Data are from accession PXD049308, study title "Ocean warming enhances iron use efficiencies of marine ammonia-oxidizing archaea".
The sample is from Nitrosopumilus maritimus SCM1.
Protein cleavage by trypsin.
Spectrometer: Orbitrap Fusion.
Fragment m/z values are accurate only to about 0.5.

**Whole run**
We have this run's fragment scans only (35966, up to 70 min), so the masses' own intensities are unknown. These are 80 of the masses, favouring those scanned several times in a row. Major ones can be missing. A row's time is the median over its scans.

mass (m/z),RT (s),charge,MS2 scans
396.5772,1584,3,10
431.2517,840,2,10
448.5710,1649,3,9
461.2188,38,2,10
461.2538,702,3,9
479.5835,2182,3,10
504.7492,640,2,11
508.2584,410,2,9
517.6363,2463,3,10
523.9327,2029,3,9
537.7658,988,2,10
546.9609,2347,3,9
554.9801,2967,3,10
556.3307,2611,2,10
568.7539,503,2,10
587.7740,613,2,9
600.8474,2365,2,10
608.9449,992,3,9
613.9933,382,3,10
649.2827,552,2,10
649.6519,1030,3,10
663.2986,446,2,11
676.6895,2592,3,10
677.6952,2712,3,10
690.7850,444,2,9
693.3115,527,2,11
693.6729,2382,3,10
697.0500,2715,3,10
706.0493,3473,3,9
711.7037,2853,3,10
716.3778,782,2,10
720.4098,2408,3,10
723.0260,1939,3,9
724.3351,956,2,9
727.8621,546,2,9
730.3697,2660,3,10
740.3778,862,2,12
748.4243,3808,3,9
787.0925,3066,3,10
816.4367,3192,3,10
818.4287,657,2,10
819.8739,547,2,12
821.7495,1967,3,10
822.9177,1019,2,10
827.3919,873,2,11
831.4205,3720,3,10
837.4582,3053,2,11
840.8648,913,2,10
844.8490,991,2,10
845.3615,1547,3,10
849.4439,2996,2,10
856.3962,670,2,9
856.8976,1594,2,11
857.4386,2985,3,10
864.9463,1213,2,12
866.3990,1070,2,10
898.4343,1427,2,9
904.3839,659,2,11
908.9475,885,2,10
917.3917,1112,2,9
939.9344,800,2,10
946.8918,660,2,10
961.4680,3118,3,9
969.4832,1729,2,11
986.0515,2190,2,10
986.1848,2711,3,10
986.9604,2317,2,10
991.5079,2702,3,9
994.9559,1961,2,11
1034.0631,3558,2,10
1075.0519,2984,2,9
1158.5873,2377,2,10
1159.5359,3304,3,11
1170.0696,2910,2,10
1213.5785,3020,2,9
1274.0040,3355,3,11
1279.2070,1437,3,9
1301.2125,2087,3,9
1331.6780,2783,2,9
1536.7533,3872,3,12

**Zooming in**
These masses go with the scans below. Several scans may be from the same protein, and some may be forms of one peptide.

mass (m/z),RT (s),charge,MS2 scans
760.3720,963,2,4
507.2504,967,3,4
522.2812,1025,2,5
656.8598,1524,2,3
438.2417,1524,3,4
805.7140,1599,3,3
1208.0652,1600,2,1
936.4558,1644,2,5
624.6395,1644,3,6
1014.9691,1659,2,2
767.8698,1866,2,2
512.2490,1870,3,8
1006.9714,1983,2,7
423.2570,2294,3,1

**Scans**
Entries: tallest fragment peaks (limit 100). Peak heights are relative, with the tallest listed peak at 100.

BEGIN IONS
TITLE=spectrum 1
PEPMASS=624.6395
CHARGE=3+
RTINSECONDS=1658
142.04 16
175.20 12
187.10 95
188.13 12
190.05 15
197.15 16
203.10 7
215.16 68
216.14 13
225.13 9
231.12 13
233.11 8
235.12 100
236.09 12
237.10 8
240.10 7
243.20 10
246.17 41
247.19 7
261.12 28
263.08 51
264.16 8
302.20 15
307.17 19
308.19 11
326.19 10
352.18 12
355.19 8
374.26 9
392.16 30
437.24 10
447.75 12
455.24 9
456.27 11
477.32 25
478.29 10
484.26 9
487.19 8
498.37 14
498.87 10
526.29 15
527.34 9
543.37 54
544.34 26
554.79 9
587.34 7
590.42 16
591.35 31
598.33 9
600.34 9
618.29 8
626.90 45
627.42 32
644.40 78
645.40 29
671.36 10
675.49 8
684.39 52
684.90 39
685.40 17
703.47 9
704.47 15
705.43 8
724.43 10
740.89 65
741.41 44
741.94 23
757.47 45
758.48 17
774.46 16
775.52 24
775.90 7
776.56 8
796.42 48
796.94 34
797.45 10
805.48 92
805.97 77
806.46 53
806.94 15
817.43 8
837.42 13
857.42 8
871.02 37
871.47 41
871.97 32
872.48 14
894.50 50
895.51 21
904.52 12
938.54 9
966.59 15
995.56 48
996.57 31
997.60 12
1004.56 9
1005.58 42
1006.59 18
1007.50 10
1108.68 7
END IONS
Fragment assignments:
m/z 175.20: y1
m/z 246.17: y2
m/z 543.37: y5
m/z 644.40: y6
m/z 757.47: y7
m/z 894.50: y8
m/z 447.75: y8++
m/z 995.56: y9
m/z 498.37: y9++
m/z 1108.68: y10
m/z 554.79: y10++
m/z 598.33: y11++
m/z 626.90: y12++
m/z 684.39: y13++
m/z 740.89: y14++
m/z 805.48: y15++
m/z 871.02: y16++
m/z 263.08: b2
m/z 392.16: b3
m/z 526.29: y5-NH3
m/z 487.19: b4-H2O
m/z 235.12: a2
m/z 544.34: y5 iso1
m/z 645.40: y6 iso1
m/z 758.48: y7 iso1
m/z 895.51: y8 iso1
m/z 996.57: y9 iso1
Sequences that fit:
1) MMELDGSITHITPAEAR (99%)
Protein: DNA-directed RNA polymerase subunit beta (Nmar_0347, A9A459)

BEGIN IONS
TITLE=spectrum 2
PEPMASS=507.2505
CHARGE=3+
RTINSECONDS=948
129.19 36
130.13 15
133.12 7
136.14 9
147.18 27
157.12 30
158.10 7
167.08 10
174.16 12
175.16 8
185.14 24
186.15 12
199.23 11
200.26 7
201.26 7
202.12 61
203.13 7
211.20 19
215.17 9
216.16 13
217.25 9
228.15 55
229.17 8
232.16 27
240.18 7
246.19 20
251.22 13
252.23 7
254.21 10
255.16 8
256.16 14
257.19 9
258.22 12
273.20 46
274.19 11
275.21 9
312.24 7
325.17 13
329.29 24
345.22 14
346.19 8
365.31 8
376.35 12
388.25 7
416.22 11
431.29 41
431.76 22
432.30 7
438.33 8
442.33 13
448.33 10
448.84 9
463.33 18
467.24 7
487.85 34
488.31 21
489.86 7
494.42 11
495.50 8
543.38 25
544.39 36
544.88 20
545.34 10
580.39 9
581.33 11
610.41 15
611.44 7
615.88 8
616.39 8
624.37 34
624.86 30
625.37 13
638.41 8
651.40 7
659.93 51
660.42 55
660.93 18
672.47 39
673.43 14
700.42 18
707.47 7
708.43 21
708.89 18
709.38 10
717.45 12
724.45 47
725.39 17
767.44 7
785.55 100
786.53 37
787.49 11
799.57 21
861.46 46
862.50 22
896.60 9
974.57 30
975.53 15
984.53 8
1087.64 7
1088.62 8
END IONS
Fragment assignments:
m/z 147.18: y1
m/z 275.21: y2
m/z 376.35: y3
m/z 463.33: y4
m/z 232.16: y4++
m/z 610.41: y5
m/z 724.45: y6
m/z 861.46: y7
m/z 431.29: y7++
m/z 974.57: y8
m/z 487.85: y8++
m/z 1087.64: y9
m/z 544.39: y9++
m/z 624.37: y10++
m/z 659.93: y11++
m/z 202.12: b2
m/z 273.20: b3
m/z 129.19: y1-H2O
m/z 258.22: y2-NH3
m/z 707.47: y6-NH3
m/z 185.14: b2-NH3
m/z 256.16: b3-NH3
m/z 416.22: b4-NH3
m/z 174.16: a2
m/z 611.44: y5 iso1
m/z 725.39: y6 iso1
m/z 862.50: y7 iso1
m/z 975.53: y8 iso1
Sequences that fit:
1) SNAC[Carbamidomethyl]ILHNFSTQK (99%)
Protein: DNA-directed RNA polymerase subunit beta (Nmar_0347, A9A459)

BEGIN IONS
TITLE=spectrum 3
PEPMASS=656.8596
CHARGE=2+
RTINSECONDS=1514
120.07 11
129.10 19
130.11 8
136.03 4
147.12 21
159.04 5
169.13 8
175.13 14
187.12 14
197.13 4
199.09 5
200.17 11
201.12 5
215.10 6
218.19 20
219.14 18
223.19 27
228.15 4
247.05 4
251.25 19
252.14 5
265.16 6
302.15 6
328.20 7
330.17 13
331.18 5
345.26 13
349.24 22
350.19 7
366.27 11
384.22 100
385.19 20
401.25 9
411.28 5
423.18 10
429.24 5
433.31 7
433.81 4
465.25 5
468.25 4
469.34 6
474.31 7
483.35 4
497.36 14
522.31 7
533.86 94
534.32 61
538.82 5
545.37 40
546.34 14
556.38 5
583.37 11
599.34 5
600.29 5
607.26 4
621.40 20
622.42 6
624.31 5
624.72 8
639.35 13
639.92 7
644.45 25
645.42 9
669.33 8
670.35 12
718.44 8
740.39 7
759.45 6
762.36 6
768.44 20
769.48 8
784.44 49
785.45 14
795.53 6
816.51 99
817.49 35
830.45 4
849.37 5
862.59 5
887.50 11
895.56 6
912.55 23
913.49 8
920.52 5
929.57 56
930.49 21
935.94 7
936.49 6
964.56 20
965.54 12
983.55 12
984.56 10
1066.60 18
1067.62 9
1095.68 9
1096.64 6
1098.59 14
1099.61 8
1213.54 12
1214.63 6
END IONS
Fragment assignments:
m/z 147.12: y1
m/z 218.19: y2
m/z 349.24: y3
m/z 545.37: y5
m/z 644.45: y6
m/z 759.45: y7
m/z 816.51: y8
m/z 929.57: y9
m/z 1066.60: y10
m/z 533.86: y10++
m/z 583.37: y11++
m/z 247.05: b2
m/z 384.22: b3
m/z 497.36: b4
m/z 669.33: b6
m/z 768.44: b7
m/z 964.56: b9
m/z 1095.68: b10
m/z 129.10: y1-H2O
m/z 200.17: y2-H2O
m/z 912.55: y9-NH3
m/z 366.27: b3-H2O
m/z 469.34: a4
m/z 350.19: y3 iso1
m/z 385.19: b3 iso1
m/z 546.34: y5 iso1
m/z 645.42: y6 iso1
m/z 769.48: b7 iso1
m/z 817.49: y8 iso1
m/z 913.49: y9-NH3 iso1
m/z 930.49: y9 iso1
m/z 965.54: b9 iso1
m/z 1067.62: y10 iso1
m/z 1096.64: b10 iso1
Sequences that fit:
1) FVHIGDVPVMAK (99%)
Protein: DNA-directed RNA polymerase subunit beta (Nmar_0347, A9A459)

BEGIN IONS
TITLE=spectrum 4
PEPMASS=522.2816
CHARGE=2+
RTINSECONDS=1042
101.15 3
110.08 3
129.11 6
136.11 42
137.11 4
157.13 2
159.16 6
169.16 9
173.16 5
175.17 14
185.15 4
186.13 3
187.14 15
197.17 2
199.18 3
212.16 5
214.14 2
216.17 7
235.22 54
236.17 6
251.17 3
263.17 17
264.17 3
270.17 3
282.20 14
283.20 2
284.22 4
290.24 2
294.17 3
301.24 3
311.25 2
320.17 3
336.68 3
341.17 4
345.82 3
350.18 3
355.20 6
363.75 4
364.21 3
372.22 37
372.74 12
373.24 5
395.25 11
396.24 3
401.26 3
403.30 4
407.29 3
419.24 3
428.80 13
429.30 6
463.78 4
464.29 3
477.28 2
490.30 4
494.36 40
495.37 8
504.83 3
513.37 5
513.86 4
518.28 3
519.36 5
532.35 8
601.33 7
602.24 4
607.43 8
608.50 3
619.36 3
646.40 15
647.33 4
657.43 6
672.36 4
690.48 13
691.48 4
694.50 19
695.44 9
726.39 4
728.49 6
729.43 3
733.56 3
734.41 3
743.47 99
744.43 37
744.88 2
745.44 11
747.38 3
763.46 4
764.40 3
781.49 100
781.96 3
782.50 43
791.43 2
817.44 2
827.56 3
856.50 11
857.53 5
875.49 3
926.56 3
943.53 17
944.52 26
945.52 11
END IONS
Fragment assignments:
m/z 175.17: y1
m/z 395.25: y3
m/z 494.36: y4
m/z 607.43: y5
m/z 694.50: y6
m/z 781.49: y7
m/z 944.52: y8
m/z 263.17: b2
m/z 350.18: b3
m/z 157.13: y1-H2O
m/z 320.17: y2-H2O
m/z 477.28: y4-NH3
m/z 763.46: y7-H2O
m/z 926.56: y8-H2O
m/z 419.24: b4-H2O
m/z 532.35: b5-H2O
m/z 235.22: a2
m/z 136.11: immonium Y
m/z 396.24: y3 iso1
m/z 495.37: y4 iso1
m/z 608.50: y5 iso1
m/z 695.44: y6 iso1
m/z 945.52: y8 iso1
Sequences that fit:
1) VYSSIVGYR (99%)
Protein: DNA-directed RNA polymerase subunit beta (Nmar_0347, A9A459)

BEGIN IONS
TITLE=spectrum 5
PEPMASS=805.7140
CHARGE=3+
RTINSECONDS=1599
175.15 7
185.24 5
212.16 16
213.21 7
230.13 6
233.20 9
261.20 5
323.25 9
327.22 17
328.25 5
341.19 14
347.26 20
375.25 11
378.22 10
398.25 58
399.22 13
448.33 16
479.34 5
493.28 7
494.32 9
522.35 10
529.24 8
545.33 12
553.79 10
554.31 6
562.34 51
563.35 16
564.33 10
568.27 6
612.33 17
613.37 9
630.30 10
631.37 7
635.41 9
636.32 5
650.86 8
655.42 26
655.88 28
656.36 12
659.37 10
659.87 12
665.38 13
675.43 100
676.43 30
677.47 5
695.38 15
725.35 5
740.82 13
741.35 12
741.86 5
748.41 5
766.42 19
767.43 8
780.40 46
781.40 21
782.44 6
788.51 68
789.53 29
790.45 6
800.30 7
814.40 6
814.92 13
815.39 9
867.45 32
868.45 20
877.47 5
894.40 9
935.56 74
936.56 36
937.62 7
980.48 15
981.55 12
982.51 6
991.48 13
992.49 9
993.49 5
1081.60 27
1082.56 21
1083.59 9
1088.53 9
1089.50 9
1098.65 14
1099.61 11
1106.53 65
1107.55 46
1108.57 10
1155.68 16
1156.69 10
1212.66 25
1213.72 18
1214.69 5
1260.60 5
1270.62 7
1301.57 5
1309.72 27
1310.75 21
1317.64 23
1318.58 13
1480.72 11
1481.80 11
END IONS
Fragment assignments:
m/z 175.15: y1
m/z 448.33: y4
m/z 562.34: y5
m/z 675.43: y6
m/z 788.51: y7
m/z 935.56: y8
m/z 1098.65: y9
m/z 1155.68: y10
m/z 1212.66: y11
m/z 1309.72: y12
m/z 655.42: y12++
m/z 479.34: b4
m/z 665.38: b6
m/z 780.40: b7
m/z 877.47: b8
m/z 991.48: b9
m/z 1106.53: b10
m/z 553.79: b10++
m/z 1260.60: b12
m/z 1317.64: b13
m/z 659.37: b13++
m/z 1480.72: b14
m/z 740.82: b14++
m/z 814.40: b15++
m/z 545.33: y5-NH3
m/z 1081.60: y9-NH3
m/z 1088.53: b10-H2O
m/z 185.24: a2
m/z 563.35: y5 iso1
m/z 676.43: y6 iso1
m/z 781.40: b7 iso1
m/z 789.53: y7 iso1
m/z 936.56: y8 iso1
m/z 992.49: b9 iso1
m/z 1082.56: y9-NH3 iso1
m/z 1099.61: y9 iso1
m/z 1107.55: b10 iso1
m/z 1156.69: y10 iso1
m/z 1213.72: y11 iso1
m/z 1310.75: y12 iso1
m/z 1318.58: b13 iso1
m/z 1481.80: b14 iso1
Sequences that fit:
1) LVEHGEDPNDPGGYFIINGSER (99%)
Protein: DNA-directed RNA polymerase subunit beta (Nmar_0347, A9A459)

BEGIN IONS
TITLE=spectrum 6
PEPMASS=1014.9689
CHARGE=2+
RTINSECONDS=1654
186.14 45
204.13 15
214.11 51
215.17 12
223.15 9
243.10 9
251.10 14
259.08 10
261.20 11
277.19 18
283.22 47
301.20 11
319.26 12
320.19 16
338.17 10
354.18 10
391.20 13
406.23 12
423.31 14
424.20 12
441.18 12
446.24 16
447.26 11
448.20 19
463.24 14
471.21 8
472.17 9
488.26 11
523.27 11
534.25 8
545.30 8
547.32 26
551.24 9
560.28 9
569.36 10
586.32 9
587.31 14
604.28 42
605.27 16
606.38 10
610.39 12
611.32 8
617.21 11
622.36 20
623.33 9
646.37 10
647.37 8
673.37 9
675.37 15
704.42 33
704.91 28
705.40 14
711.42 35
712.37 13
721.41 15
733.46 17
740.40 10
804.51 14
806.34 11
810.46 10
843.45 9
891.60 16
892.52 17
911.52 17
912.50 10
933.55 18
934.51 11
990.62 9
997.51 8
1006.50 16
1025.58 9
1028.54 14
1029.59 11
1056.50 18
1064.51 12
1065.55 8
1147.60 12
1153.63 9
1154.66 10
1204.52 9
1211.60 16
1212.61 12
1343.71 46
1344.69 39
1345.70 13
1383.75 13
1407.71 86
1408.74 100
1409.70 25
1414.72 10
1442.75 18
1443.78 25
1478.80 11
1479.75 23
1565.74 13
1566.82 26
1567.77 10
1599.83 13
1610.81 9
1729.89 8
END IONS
Fragment assignments:
m/z 204.13: y2
m/z 319.26: y3
m/z 448.20: y4
m/z 547.32: y5
m/z 646.37: y6
m/z 733.46: y7
m/z 804.51: y8
m/z 933.55: y9
m/z 1064.51: y10
m/z 1211.60: y11
m/z 1407.71: y13
m/z 704.42: y13++
m/z 1478.80: y14
m/z 1565.74: y15
m/z 214.11: b2
m/z 301.20: b3
m/z 551.24: b5
m/z 622.36: b6
m/z 1383.75: b13
m/z 283.22: b3-H2O
m/z 446.24: b4-H2O
m/z 534.25: b5-NH3
m/z 604.28: b6-H2O
m/z 186.14: a2
m/z 523.27: a5
m/z 623.33: b6 iso1
m/z 934.51: y9 iso1
m/z 1065.55: y10 iso1
m/z 1212.61: y11 iso1
Sequences that fit:
1) NVSYSAPVM[Oxidation]MEASVVEDGK (90%)
2) NVSYSAPVMM[Oxidation]EASVVEDGK (5%)
The fragments leave the site open.
Protein: DNA-directed RNA polymerase subunit beta (Nmar_0347, A9A459)

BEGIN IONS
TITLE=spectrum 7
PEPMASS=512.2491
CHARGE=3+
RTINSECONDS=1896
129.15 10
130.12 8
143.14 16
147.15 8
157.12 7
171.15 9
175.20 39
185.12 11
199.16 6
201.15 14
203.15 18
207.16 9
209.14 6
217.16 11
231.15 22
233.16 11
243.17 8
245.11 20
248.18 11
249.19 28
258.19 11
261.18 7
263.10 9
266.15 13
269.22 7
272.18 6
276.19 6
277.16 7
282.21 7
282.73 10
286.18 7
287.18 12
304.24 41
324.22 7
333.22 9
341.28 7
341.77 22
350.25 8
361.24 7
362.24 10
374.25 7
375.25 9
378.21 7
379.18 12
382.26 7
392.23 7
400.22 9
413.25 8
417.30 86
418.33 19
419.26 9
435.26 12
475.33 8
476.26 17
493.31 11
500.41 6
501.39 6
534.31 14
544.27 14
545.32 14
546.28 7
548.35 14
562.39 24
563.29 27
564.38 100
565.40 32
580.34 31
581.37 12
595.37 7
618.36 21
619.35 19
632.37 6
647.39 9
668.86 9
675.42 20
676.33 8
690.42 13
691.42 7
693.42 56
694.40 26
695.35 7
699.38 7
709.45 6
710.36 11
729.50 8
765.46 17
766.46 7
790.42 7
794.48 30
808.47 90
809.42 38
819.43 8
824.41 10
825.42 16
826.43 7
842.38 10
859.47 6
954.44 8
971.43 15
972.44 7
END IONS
Fragment assignments:
m/z 175.20: y1
m/z 304.24: y2
m/z 417.30: y3
m/z 209.14: y3++
m/z 564.38: y4
m/z 282.73: y4++
m/z 693.42: y5
m/z 808.47: y6
m/z 266.15: b2
m/z 379.18: b3
m/z 493.31: b4
m/z 580.34: b5
m/z 842.38: b7
m/z 971.43: b8
m/z 157.12: y1-H2O
m/z 286.18: y2-H2O
m/z 287.18: y2-NH3
m/z 675.42: y5-H2O
m/z 790.42: y6-H2O
m/z 248.18: b2-H2O
m/z 249.19: b2-NH3
m/z 361.24: b3-H2O
m/z 362.24: b3-NH3
m/z 475.33: b4-H2O
m/z 476.26: b4-NH3
m/z 563.29: b5-NH3
m/z 824.41: b7-H2O
m/z 954.44: b8-NH3
m/z 418.33: y3 iso1
m/z 565.40: y4 iso1
m/z 581.37: b5 iso1
m/z 676.33: y5-H2O iso1
m/z 694.40: y5 iso1
m/z 809.42: y6 iso1
m/z 972.44: b8 iso1
Sequences that fit:
1) QHLNSFDEFLER (99%)
Protein: DNA-directed RNA polymerase subunit beta (Nmar_0347, A9A459)

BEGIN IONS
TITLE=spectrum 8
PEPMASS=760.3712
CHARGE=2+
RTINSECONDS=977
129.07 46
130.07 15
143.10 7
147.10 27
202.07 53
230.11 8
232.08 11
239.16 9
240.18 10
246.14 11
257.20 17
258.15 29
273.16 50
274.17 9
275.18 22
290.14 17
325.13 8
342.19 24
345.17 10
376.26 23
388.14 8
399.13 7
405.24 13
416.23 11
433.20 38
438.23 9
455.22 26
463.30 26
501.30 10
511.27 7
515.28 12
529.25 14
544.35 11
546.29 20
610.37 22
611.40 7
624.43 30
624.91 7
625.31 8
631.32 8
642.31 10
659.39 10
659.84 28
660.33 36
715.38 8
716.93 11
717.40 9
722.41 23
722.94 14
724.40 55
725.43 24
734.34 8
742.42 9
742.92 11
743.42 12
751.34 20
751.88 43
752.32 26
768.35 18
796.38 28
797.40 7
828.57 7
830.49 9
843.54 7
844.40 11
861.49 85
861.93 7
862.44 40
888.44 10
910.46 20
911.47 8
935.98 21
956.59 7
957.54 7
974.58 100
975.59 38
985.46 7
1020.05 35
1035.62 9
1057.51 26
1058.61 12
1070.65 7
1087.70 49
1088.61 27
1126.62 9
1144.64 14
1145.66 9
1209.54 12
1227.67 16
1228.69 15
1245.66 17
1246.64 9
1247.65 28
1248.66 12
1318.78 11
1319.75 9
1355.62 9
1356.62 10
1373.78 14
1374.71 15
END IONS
Same neutral mass as scan 2, in a different charge state and at about the same time. Shared peaks include that scan's y5, y6, y7, y8, y9, y9++, y10++ and y11++.
Fragment assignments:
m/z 147.10: y1
m/z 275.18: y2
m/z 376.26: y3
m/z 463.30: y4
m/z 610.37: y5
m/z 724.40: y6
m/z 861.49: y7
m/z 974.58: y8
m/z 1087.70: y9
m/z 544.35: y9++
m/z 1247.65: y10
m/z 624.43: y10++
m/z 1318.78: y11
m/z 660.33: y11++
m/z 716.93: y12++
m/z 202.07: b2
m/z 273.16: b3
m/z 433.20: b4
m/z 546.29: b5
m/z 659.39: b6
m/z 796.38: b7
m/z 910.46: b8
m/z 1057.51: b9
m/z 1144.64: b10
m/z 1245.66: b11
m/z 1373.78: b12
m/z 129.07: y1-H2O
m/z 257.20: y2-H2O
m/z 258.15: y2-NH3
m/z 843.54: y7-H2O
m/z 844.40: y7-NH3
m/z 956.59: y8-H2O
m/z 957.54: y8-NH3
m/z 1070.65: y9-NH3
m/z 416.23: b4-NH3
m/z 529.25: b5-NH3
m/z 642.31: b6-NH3
m/z 1126.62: b10-H2O
m/z 1227.67: b11-H2O
m/z 1355.62: b12-H2O
m/z 1356.62: b12-NH3
m/z 405.24: a4
m/z 631.32: a6
m/z 751.34: parent-H2O++
m/z 611.40: y5 iso1
m/z 725.43: y6 iso1
m/z 797.40: b7 iso1
m/z 911.47: b8 iso1
m/z 975.59: y8 iso1
m/z 1058.61: b9 iso1
m/z 1088.61: y9 iso1
m/z 1145.66: b10 iso1
m/z 1228.69: b11-H2O iso1
m/z 1246.64: b11 iso1
m/z 1248.66: y10 iso1
m/z 1319.75: y11 iso1
m/z 1374.71: b12 iso1
Sequences that fit:
1) SNAC[Carbamidomethyl]ILHNFSTQK (99%)
Protein: DNA-directed RNA polymerase subunit beta (Nmar_0347, A9A459)

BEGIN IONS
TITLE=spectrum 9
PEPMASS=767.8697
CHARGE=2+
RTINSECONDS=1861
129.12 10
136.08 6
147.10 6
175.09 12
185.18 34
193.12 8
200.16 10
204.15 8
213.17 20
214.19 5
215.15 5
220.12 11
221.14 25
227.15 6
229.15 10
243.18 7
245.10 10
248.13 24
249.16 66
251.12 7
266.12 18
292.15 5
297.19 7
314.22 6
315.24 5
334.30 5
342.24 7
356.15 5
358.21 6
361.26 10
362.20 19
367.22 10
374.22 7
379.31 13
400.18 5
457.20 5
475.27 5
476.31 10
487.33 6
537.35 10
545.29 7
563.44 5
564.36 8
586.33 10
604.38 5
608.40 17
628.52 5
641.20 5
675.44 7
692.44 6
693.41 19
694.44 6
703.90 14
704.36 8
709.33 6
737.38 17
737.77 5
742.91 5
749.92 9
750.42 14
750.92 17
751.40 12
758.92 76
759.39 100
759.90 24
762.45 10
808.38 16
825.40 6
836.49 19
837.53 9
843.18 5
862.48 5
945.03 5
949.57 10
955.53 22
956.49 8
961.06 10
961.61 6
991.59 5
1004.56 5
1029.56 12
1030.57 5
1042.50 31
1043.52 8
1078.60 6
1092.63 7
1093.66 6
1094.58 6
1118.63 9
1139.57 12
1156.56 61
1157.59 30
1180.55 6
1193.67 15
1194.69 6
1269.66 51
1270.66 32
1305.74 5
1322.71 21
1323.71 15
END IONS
The same neutral mass as scan 7, at another charge. Shared peaks include scan 7's b2, b3, y1, y4, y5 and y6.
Fragment assignments:
m/z 175.09: y1
m/z 564.36: y4
m/z 693.41: y5
m/z 808.38: y6
m/z 955.53: y7
m/z 1042.50: y8
m/z 1156.56: y9
m/z 1269.66: y10
m/z 703.90: y11++
m/z 266.12: b2
m/z 379.31: b3
m/z 1118.63: b9
m/z 400.18: y3-NH3
m/z 675.44: y5-H2O
m/z 1139.57: y9-NH3
m/z 248.13: b2-H2O
m/z 249.16: b2-NH3
m/z 361.26: b3-H2O
m/z 362.20: b3-NH3
m/z 475.27: b4-H2O
m/z 476.31: b4-NH3
m/z 709.33: b6-H2O
m/z 825.40: b7-NH3
m/z 758.92: parent-H2O++
m/z 694.44: y5 iso1
m/z 956.49: y7 iso1
m/z 1043.52: y8 iso1
m/z 1157.59: y9 iso1
m/z 1270.66: y10 iso1
Sequences that fit:
1) QHLNSFDEFLER (99%)
Protein: DNA-directed RNA polymerase subunit beta (Nmar_0347, A9A459)

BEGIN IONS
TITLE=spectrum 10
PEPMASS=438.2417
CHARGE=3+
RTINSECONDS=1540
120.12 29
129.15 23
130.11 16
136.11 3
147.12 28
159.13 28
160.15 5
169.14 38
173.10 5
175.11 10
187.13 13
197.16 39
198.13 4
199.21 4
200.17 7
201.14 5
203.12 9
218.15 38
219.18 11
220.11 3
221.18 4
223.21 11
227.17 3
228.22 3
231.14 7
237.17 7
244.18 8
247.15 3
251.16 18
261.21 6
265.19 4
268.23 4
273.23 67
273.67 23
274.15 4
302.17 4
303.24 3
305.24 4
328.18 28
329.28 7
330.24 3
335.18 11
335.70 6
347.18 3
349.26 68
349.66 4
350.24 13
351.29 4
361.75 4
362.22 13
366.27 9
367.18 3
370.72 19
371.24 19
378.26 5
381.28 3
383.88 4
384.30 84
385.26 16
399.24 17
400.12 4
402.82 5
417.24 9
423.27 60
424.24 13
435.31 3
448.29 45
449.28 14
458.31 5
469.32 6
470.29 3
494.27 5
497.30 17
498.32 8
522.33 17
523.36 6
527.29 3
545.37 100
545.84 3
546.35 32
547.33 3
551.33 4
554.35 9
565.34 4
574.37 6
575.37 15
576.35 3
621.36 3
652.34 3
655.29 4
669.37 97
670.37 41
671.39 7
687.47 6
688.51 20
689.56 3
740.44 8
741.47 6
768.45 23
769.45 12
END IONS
Same neutral mass as scan 3, in a different charge state and at about the same time. Shared peaks include scan 3's b3, b4, b6, b7, y1, y2, y3 and y5.
Fragment assignments:
m/z 147.12: y1
m/z 218.15: y2
m/z 349.26: y3
m/z 175.11: y3++
m/z 448.29: y4
m/z 545.37: y5
m/z 273.23: y5++
m/z 247.15: b2
m/z 384.30: b3
m/z 497.30: b4
m/z 554.35: b5
m/z 669.37: b6
m/z 335.18: b6++
m/z 768.45: b7
m/z 129.15: y1-H2O
m/z 366.27: b3-H2O
m/z 120.12: immonium F
m/z 367.18: b3-H2O iso1
m/z 385.26: b3 iso1
m/z 449.28: y4 iso1
m/z 670.37: b6 iso1
m/z 769.45: b7 iso1
Sequences that fit:
1) FVHIGDVPVMAK (99%)
Protein: DNA-directed RNA polymerase subunit beta (Nmar_0347, A9A459)

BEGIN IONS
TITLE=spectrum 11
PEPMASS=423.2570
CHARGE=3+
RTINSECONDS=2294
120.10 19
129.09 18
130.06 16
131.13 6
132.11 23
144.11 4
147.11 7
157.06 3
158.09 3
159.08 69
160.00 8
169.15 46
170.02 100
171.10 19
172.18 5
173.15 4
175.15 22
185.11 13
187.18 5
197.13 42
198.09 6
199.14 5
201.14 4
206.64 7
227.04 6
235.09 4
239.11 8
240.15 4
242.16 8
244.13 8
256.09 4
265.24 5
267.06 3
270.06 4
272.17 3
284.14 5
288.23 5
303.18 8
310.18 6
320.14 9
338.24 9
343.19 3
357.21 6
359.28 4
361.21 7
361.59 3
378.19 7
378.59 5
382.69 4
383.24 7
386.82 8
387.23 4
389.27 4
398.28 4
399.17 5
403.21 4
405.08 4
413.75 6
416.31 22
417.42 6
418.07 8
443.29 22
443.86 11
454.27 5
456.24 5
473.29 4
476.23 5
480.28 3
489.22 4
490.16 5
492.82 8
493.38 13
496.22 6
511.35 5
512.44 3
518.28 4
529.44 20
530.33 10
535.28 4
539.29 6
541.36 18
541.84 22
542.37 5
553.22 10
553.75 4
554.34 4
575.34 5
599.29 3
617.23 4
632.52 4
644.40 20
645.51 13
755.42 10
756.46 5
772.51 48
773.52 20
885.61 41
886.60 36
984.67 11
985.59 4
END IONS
Fragment assignments:
m/z 175.15: y1
m/z 303.18: y2
m/z 416.31: y3
m/z 529.44: y4
m/z 644.40: y5
m/z 772.51: y6
m/z 386.82: y6++
m/z 885.61: y7
m/z 443.29: y7++
m/z 984.67: y8
m/z 492.82: y8++
m/z 541.36: y9++
m/z 284.14: b2
m/z 383.24: b3
m/z 398.28: y3-H2O
m/z 159.08: immonium W
m/z 417.42: y3 iso1
m/z 773.52: y6 iso1
m/z 985.59: y8 iso1
Sequences that fit:
1) WPVIQDILKR (99%)
Protein: DNA-directed RNA polymerase subunit beta (Nmar_0347, A9A459)

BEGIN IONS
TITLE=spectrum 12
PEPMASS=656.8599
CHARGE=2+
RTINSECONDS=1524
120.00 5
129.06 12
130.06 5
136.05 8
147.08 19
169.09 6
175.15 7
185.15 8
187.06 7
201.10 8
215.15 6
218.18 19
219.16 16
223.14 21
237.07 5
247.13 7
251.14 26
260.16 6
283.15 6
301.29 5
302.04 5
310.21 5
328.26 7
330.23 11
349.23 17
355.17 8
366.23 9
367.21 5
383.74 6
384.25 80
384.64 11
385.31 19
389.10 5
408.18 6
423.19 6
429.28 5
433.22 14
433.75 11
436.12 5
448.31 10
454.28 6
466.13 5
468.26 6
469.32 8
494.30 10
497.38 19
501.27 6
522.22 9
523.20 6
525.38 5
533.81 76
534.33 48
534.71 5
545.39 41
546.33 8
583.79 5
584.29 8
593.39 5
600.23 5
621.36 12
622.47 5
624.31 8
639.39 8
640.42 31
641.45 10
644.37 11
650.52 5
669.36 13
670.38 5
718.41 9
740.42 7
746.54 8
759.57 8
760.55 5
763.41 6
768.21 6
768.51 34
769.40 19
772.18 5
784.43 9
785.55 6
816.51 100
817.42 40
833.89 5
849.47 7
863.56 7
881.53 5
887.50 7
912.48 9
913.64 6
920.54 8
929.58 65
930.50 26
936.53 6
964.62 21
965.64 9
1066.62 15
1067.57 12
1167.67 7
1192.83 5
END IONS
Same precursor as scan 3 and at about the same time. Recurring here: scan 3's y3, y5, y6, y7, y8, y9, y10 and y10++.
Fragment assignments:
m/z 147.08: y1
m/z 218.18: y2
m/z 349.23: y3
m/z 448.31: y4
m/z 545.39: y5
m/z 644.37: y6
m/z 759.57: y7
m/z 816.51: y8
m/z 929.58: y9
m/z 1066.62: y10
m/z 533.81: y10++
m/z 247.13: b2
m/z 384.25: b3
m/z 497.38: b4
m/z 669.36: b6
m/z 768.51: b7
m/z 964.62: b9
m/z 129.06: y1-H2O
m/z 201.10: y2-NH3
m/z 366.23: b3-H2O
m/z 469.32: a4
m/z 740.42: a7
m/z 546.33: y5 iso1
m/z 670.38: b6 iso1
m/z 760.55: y7 iso1
m/z 769.40: b7 iso1
m/z 817.42: y8 iso1
m/z 930.50: y9 iso1
m/z 965.64: b9 iso1
m/z 1067.57: y10 iso1
Sequences that fit:
1) FVHIGDVPVMAK (99%)
Protein: DNA-directed RNA polymerase subunit beta (Nmar_0347, A9A459)

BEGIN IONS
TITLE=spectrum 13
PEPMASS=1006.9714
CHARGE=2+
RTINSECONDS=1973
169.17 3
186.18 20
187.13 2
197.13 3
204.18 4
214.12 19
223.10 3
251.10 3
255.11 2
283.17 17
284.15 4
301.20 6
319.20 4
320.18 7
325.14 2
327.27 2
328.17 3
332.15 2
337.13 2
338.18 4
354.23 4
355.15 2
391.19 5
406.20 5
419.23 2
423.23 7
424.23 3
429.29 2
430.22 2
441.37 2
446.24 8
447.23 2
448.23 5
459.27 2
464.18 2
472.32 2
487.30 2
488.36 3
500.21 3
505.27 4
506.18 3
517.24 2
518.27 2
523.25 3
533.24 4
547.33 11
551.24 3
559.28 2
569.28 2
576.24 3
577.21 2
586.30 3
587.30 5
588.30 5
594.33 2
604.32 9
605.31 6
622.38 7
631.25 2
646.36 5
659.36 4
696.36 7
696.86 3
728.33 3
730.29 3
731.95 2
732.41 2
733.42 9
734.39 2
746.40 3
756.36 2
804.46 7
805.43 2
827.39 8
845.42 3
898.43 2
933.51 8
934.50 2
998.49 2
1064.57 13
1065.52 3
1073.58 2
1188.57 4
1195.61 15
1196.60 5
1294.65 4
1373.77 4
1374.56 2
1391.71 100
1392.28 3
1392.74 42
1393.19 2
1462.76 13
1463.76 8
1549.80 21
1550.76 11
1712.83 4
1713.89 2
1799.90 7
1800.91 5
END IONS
Relative to scan 6, the neutral mass is about 15.99 Da lighter. Shared peaks include scan 6's y3, y4, y5, y6, y7, y8, y9 and y10. Shifted by that mass, divided by the ion's charge: scan 6's y11 to 1195.61, y13 to 1391.71, y13++ to 696.36, y14 to 1462.76, y15 to 1549.80.
Fragment assignments:
m/z 204.18: y2
m/z 319.20: y3
m/z 448.23: y4
m/z 547.33: y5
m/z 646.36: y6
m/z 733.42: y7
m/z 804.46: y8
m/z 933.51: y9
m/z 1064.57: y10
m/z 1195.61: y11
m/z 1294.65: y12
m/z 1391.71: y13
m/z 696.36: y13++
m/z 1462.76: y14
m/z 731.95: y14++
m/z 1549.80: y15
m/z 1712.83: y16
m/z 1799.90: y17
m/z 214.12: b2
m/z 464.18: b4
m/z 551.24: b5
m/z 622.38: b6
m/z 430.22: y4-H2O
m/z 1373.77: y13-H2O
m/z 197.13: b2-NH3
m/z 283.17: b3-H2O
m/z 446.24: b4-H2O
m/z 533.24: b5-H2O
m/z 604.32: b6-H2O
m/z 523.25: a5
m/z 186.18: a2 or y2-H2O
m/z 734.39: y7 iso1
m/z 805.43: y8 iso1
m/z 934.50: y9 iso1
m/z 1065.52: y10 iso1
m/z 1196.60: y11 iso1
m/z 1463.76: y14 iso1
m/z 1550.76: y15 iso1
m/z 1713.89: y16 iso1
m/z 1800.91: y17 iso1
Sequences that fit:
1) NVSYSAPVMMEASVVEDGK (99%)
Protein: DNA-directed RNA polymerase subunit beta (Nmar_0347, A9A459)

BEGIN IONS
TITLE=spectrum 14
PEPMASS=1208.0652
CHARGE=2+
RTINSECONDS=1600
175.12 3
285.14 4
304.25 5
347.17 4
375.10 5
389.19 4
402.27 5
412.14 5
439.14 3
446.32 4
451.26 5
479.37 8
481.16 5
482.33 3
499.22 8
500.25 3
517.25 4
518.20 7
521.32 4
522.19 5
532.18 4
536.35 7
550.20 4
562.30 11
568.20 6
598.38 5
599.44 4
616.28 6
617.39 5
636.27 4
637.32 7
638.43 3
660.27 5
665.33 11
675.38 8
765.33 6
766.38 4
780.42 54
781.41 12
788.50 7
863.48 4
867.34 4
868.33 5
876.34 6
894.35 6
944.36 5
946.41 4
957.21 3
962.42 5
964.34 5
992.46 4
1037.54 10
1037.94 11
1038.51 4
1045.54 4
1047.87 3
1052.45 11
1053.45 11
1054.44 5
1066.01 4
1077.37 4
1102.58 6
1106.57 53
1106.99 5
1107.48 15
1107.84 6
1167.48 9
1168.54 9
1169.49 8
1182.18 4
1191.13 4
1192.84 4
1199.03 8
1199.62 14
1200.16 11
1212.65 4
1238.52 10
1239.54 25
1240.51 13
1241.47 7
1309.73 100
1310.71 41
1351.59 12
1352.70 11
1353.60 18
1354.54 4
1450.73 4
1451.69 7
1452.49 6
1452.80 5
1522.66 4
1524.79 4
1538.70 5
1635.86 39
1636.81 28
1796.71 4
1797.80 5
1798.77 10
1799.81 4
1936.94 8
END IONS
The same neutral mass as scan 5, in a different charge state and at about the same time. The peaks in common include that scan's b7, b10, y1, y5, y6, y7, y11 and y12.
Fragment assignments:
m/z 175.12: y1
m/z 304.25: y2
m/z 562.30: y5
m/z 675.38: y6
m/z 788.50: y7
m/z 1212.65: y11
m/z 1309.73: y12
m/z 1538.70: y14
m/z 1635.86: y15
m/z 1936.94: y18
m/z 1037.94: y19++
m/z 479.37: b4
m/z 536.35: b5
m/z 665.33: b6
m/z 780.42: b7
m/z 1106.57: b10
m/z 451.26: a4
m/z 637.32: a6
m/z 1199.03: parent-H2O++
m/z 781.41: b7 iso1
m/z 1310.71: y12 iso1
m/z 1636.81: y15 iso1
Sequences that fit:
1) LVEHGEDPNDPGGYFIINGSER (99%)
Protein: DNA-directed RNA polymerase subunit beta (Nmar_0347, A9A459)

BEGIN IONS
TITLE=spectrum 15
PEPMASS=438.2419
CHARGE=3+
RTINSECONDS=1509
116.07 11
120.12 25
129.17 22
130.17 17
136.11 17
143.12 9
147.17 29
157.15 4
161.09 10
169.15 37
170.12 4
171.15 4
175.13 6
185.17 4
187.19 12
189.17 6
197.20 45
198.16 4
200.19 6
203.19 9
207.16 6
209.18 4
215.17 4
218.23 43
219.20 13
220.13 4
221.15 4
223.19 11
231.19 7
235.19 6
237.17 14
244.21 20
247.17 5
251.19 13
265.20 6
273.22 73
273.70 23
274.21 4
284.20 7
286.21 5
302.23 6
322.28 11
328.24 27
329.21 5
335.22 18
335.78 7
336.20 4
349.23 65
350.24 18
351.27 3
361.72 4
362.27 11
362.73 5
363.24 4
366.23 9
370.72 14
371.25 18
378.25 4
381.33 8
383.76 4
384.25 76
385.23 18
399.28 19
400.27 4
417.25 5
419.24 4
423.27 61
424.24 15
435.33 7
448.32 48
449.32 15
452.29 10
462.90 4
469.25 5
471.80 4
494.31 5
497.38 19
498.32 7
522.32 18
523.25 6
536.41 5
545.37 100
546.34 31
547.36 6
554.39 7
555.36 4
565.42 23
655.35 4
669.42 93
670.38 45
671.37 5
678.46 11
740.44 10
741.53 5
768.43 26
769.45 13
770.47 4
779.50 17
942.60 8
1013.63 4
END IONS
Same precursor as scan 10. The peaks in common include scan 10's b6++, b7, y1, y2, y3, y4, y5 and y5++.
Fragment assignments:
m/z 147.17: y1
m/z 218.23: y2
m/z 349.23: y3
m/z 448.32: y4
m/z 545.37: y5
m/z 273.22: y5++
m/z 247.17: b2
m/z 384.25: b3
m/z 497.38: b4
m/z 554.39: b5
m/z 669.42: b6
m/z 335.22: b6++
m/z 768.43: b7
m/z 129.17: y1-H2O
m/z 200.19: y2-H2O
m/z 371.25: y7-H2O++
m/z 366.23: b3-H2O
m/z 536.41: b5-H2O
m/z 120.12: immonium F
m/z 350.24: y3 iso1
m/z 385.23: b3 iso1
m/z 449.32: y4 iso1
m/z 498.32: b4 iso1
m/z 546.34: y5 iso1
m/z 670.38: b6 iso1
m/z 769.45: b7 iso1
Sequences that fit:
1) FVHIGDVPVMAK (99%)
Protein: DNA-directed RNA polymerase subunit beta (Nmar_0347, A9A459)

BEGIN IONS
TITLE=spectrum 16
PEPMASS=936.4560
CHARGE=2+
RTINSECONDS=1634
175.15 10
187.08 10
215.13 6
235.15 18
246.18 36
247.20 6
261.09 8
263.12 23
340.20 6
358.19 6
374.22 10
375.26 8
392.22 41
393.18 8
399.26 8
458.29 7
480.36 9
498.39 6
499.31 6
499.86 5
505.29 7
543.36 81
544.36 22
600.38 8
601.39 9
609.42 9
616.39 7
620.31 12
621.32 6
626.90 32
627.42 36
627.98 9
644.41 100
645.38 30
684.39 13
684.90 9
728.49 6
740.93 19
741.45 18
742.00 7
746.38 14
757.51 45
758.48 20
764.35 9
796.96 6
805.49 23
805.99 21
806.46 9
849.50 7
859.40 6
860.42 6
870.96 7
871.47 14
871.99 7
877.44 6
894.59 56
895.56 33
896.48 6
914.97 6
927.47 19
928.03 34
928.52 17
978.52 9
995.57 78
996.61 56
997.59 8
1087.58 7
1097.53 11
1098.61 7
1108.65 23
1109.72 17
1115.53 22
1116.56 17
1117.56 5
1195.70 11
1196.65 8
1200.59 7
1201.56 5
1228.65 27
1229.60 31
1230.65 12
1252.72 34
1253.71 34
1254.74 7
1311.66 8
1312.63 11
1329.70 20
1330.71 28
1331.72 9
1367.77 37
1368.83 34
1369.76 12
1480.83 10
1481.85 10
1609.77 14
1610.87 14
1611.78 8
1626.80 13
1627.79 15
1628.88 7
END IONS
The same neutral mass as scan 1, at another charge and at about the same time. The peaks in common include that scan's y9, y9++, y10, y12++, y13++, y14++, y15++ and y16++.
Fragment assignments:
m/z 175.15: y1
m/z 246.18: y2
m/z 543.36: y5
m/z 644.41: y6
m/z 757.51: y7
m/z 894.59: y8
m/z 995.57: y9
m/z 498.39: y9++
m/z 1108.65: y10
m/z 1195.70: y11
m/z 1252.72: y12
m/z 626.90: y12++
m/z 1367.77: y13
m/z 684.39: y13++
m/z 1480.83: y14
m/z 740.93: y14++
m/z 805.49: y15++
m/z 870.96: y16++
m/z 263.12: b2
m/z 392.22: b3
m/z 505.29: b4
m/z 620.31: b5
m/z 764.35: b7
m/z 877.44: b8
m/z 978.52: b9
m/z 1115.53: b10
m/z 1228.65: b11
m/z 1329.70: b12
m/z 1626.80: b15
m/z 358.19: y3-NH3
m/z 374.22: b3-H2O
m/z 746.38: b7-H2O
m/z 859.40: b8-H2O
m/z 860.42: b8-NH3
m/z 1097.53: b10-H2O
m/z 1311.66: b12-H2O
m/z 235.15: a2
m/z 1087.58: a10
m/z 1200.59: a11
m/z 1609.77: y15 or b15-NH3
m/z 927.47: parent-H2O++
m/z 393.18: b3 iso1
m/z 544.36: y5 iso1
m/z 621.32: b5 iso1
m/z 645.38: y6 iso1
m/z 758.48: y7 iso1
m/z 895.56: y8 iso1
m/z 996.61: y9 iso1
m/z 1098.61: b10-H2O iso1
m/z 1109.72: y10 iso1
m/z 1116.56: b10 iso1
m/z 1196.65: y11 iso1
m/z 1368.83: y13 iso1
m/z 1481.85: y14 iso1
m/z 1627.79: b15 iso1
Sequences that fit:
1) MMELDGSITHITPAEAR (99%)
Protein: DNA-directed RNA polymerase subunit beta (Nmar_0347, A9A459)

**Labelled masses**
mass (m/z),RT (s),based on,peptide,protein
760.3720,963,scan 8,SNAC[Carbamidomethyl]ILHNFSTQK,DNA-directed RNA polymerase subunit beta (A9A459)
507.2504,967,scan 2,SNAC[Carbamidomethyl]ILHNFSTQK,DNA-directed RNA polymerase subunit beta (A9A459)
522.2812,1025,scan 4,VYSSIVGYR,DNA-directed RNA polymerase subunit beta (A9A459)
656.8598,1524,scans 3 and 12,FVHIGDVPVMAK,DNA-directed RNA polymerase subunit beta (A9A459)
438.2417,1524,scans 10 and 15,FVHIGDVPVMAK,DNA-directed RNA polymerase subunit beta (A9A459)
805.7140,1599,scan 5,LVEHGEDPNDPGGYFIINGSER,DNA-directed RNA polymerase subunit beta (A9A459)
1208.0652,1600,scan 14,LVEHGEDPNDPGGYFIINGSER,DNA-directed RNA polymerase subunit beta (A9A459)
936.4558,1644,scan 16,MMELDGSITHITPAEAR,DNA-directed RNA polymerase subunit beta (A9A459)
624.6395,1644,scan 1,MMELDGSITHITPAEAR,DNA-directed RNA polymerase subunit beta (A9A459)
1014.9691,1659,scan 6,NVSYSAPVM[Oxidation]MEASVVEDGK (site uncertain),DNA-directed RNA polymerase subunit beta (A9A459)
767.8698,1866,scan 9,QHLNSFDEFLER,DNA-directed RNA polymerase subunit beta (A9A459)
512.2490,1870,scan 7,QHLNSFDEFLER,DNA-directed RNA polymerase subunit beta (A9A459)
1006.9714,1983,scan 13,NVSYSAPVMMEASVVEDGK,DNA-directed RNA polymerase subunit beta (A9A459)
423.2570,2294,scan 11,WPVIQDILKR,DNA-directed RNA polymerase subunit beta (A9A459)

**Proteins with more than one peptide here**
- Scans 1, 2, 3, 4, 5, 6, 7, 8, 9, 10, 11, 12, 13, 14, 15 and 16: 8 peptides of DNA-directed RNA polymerase subunit beta (Nmar_0347, A9A459). These scans cover residues 9-18, 24-35, 70-86, 89-107, 113-159 and 189-197 of its 1115 residues.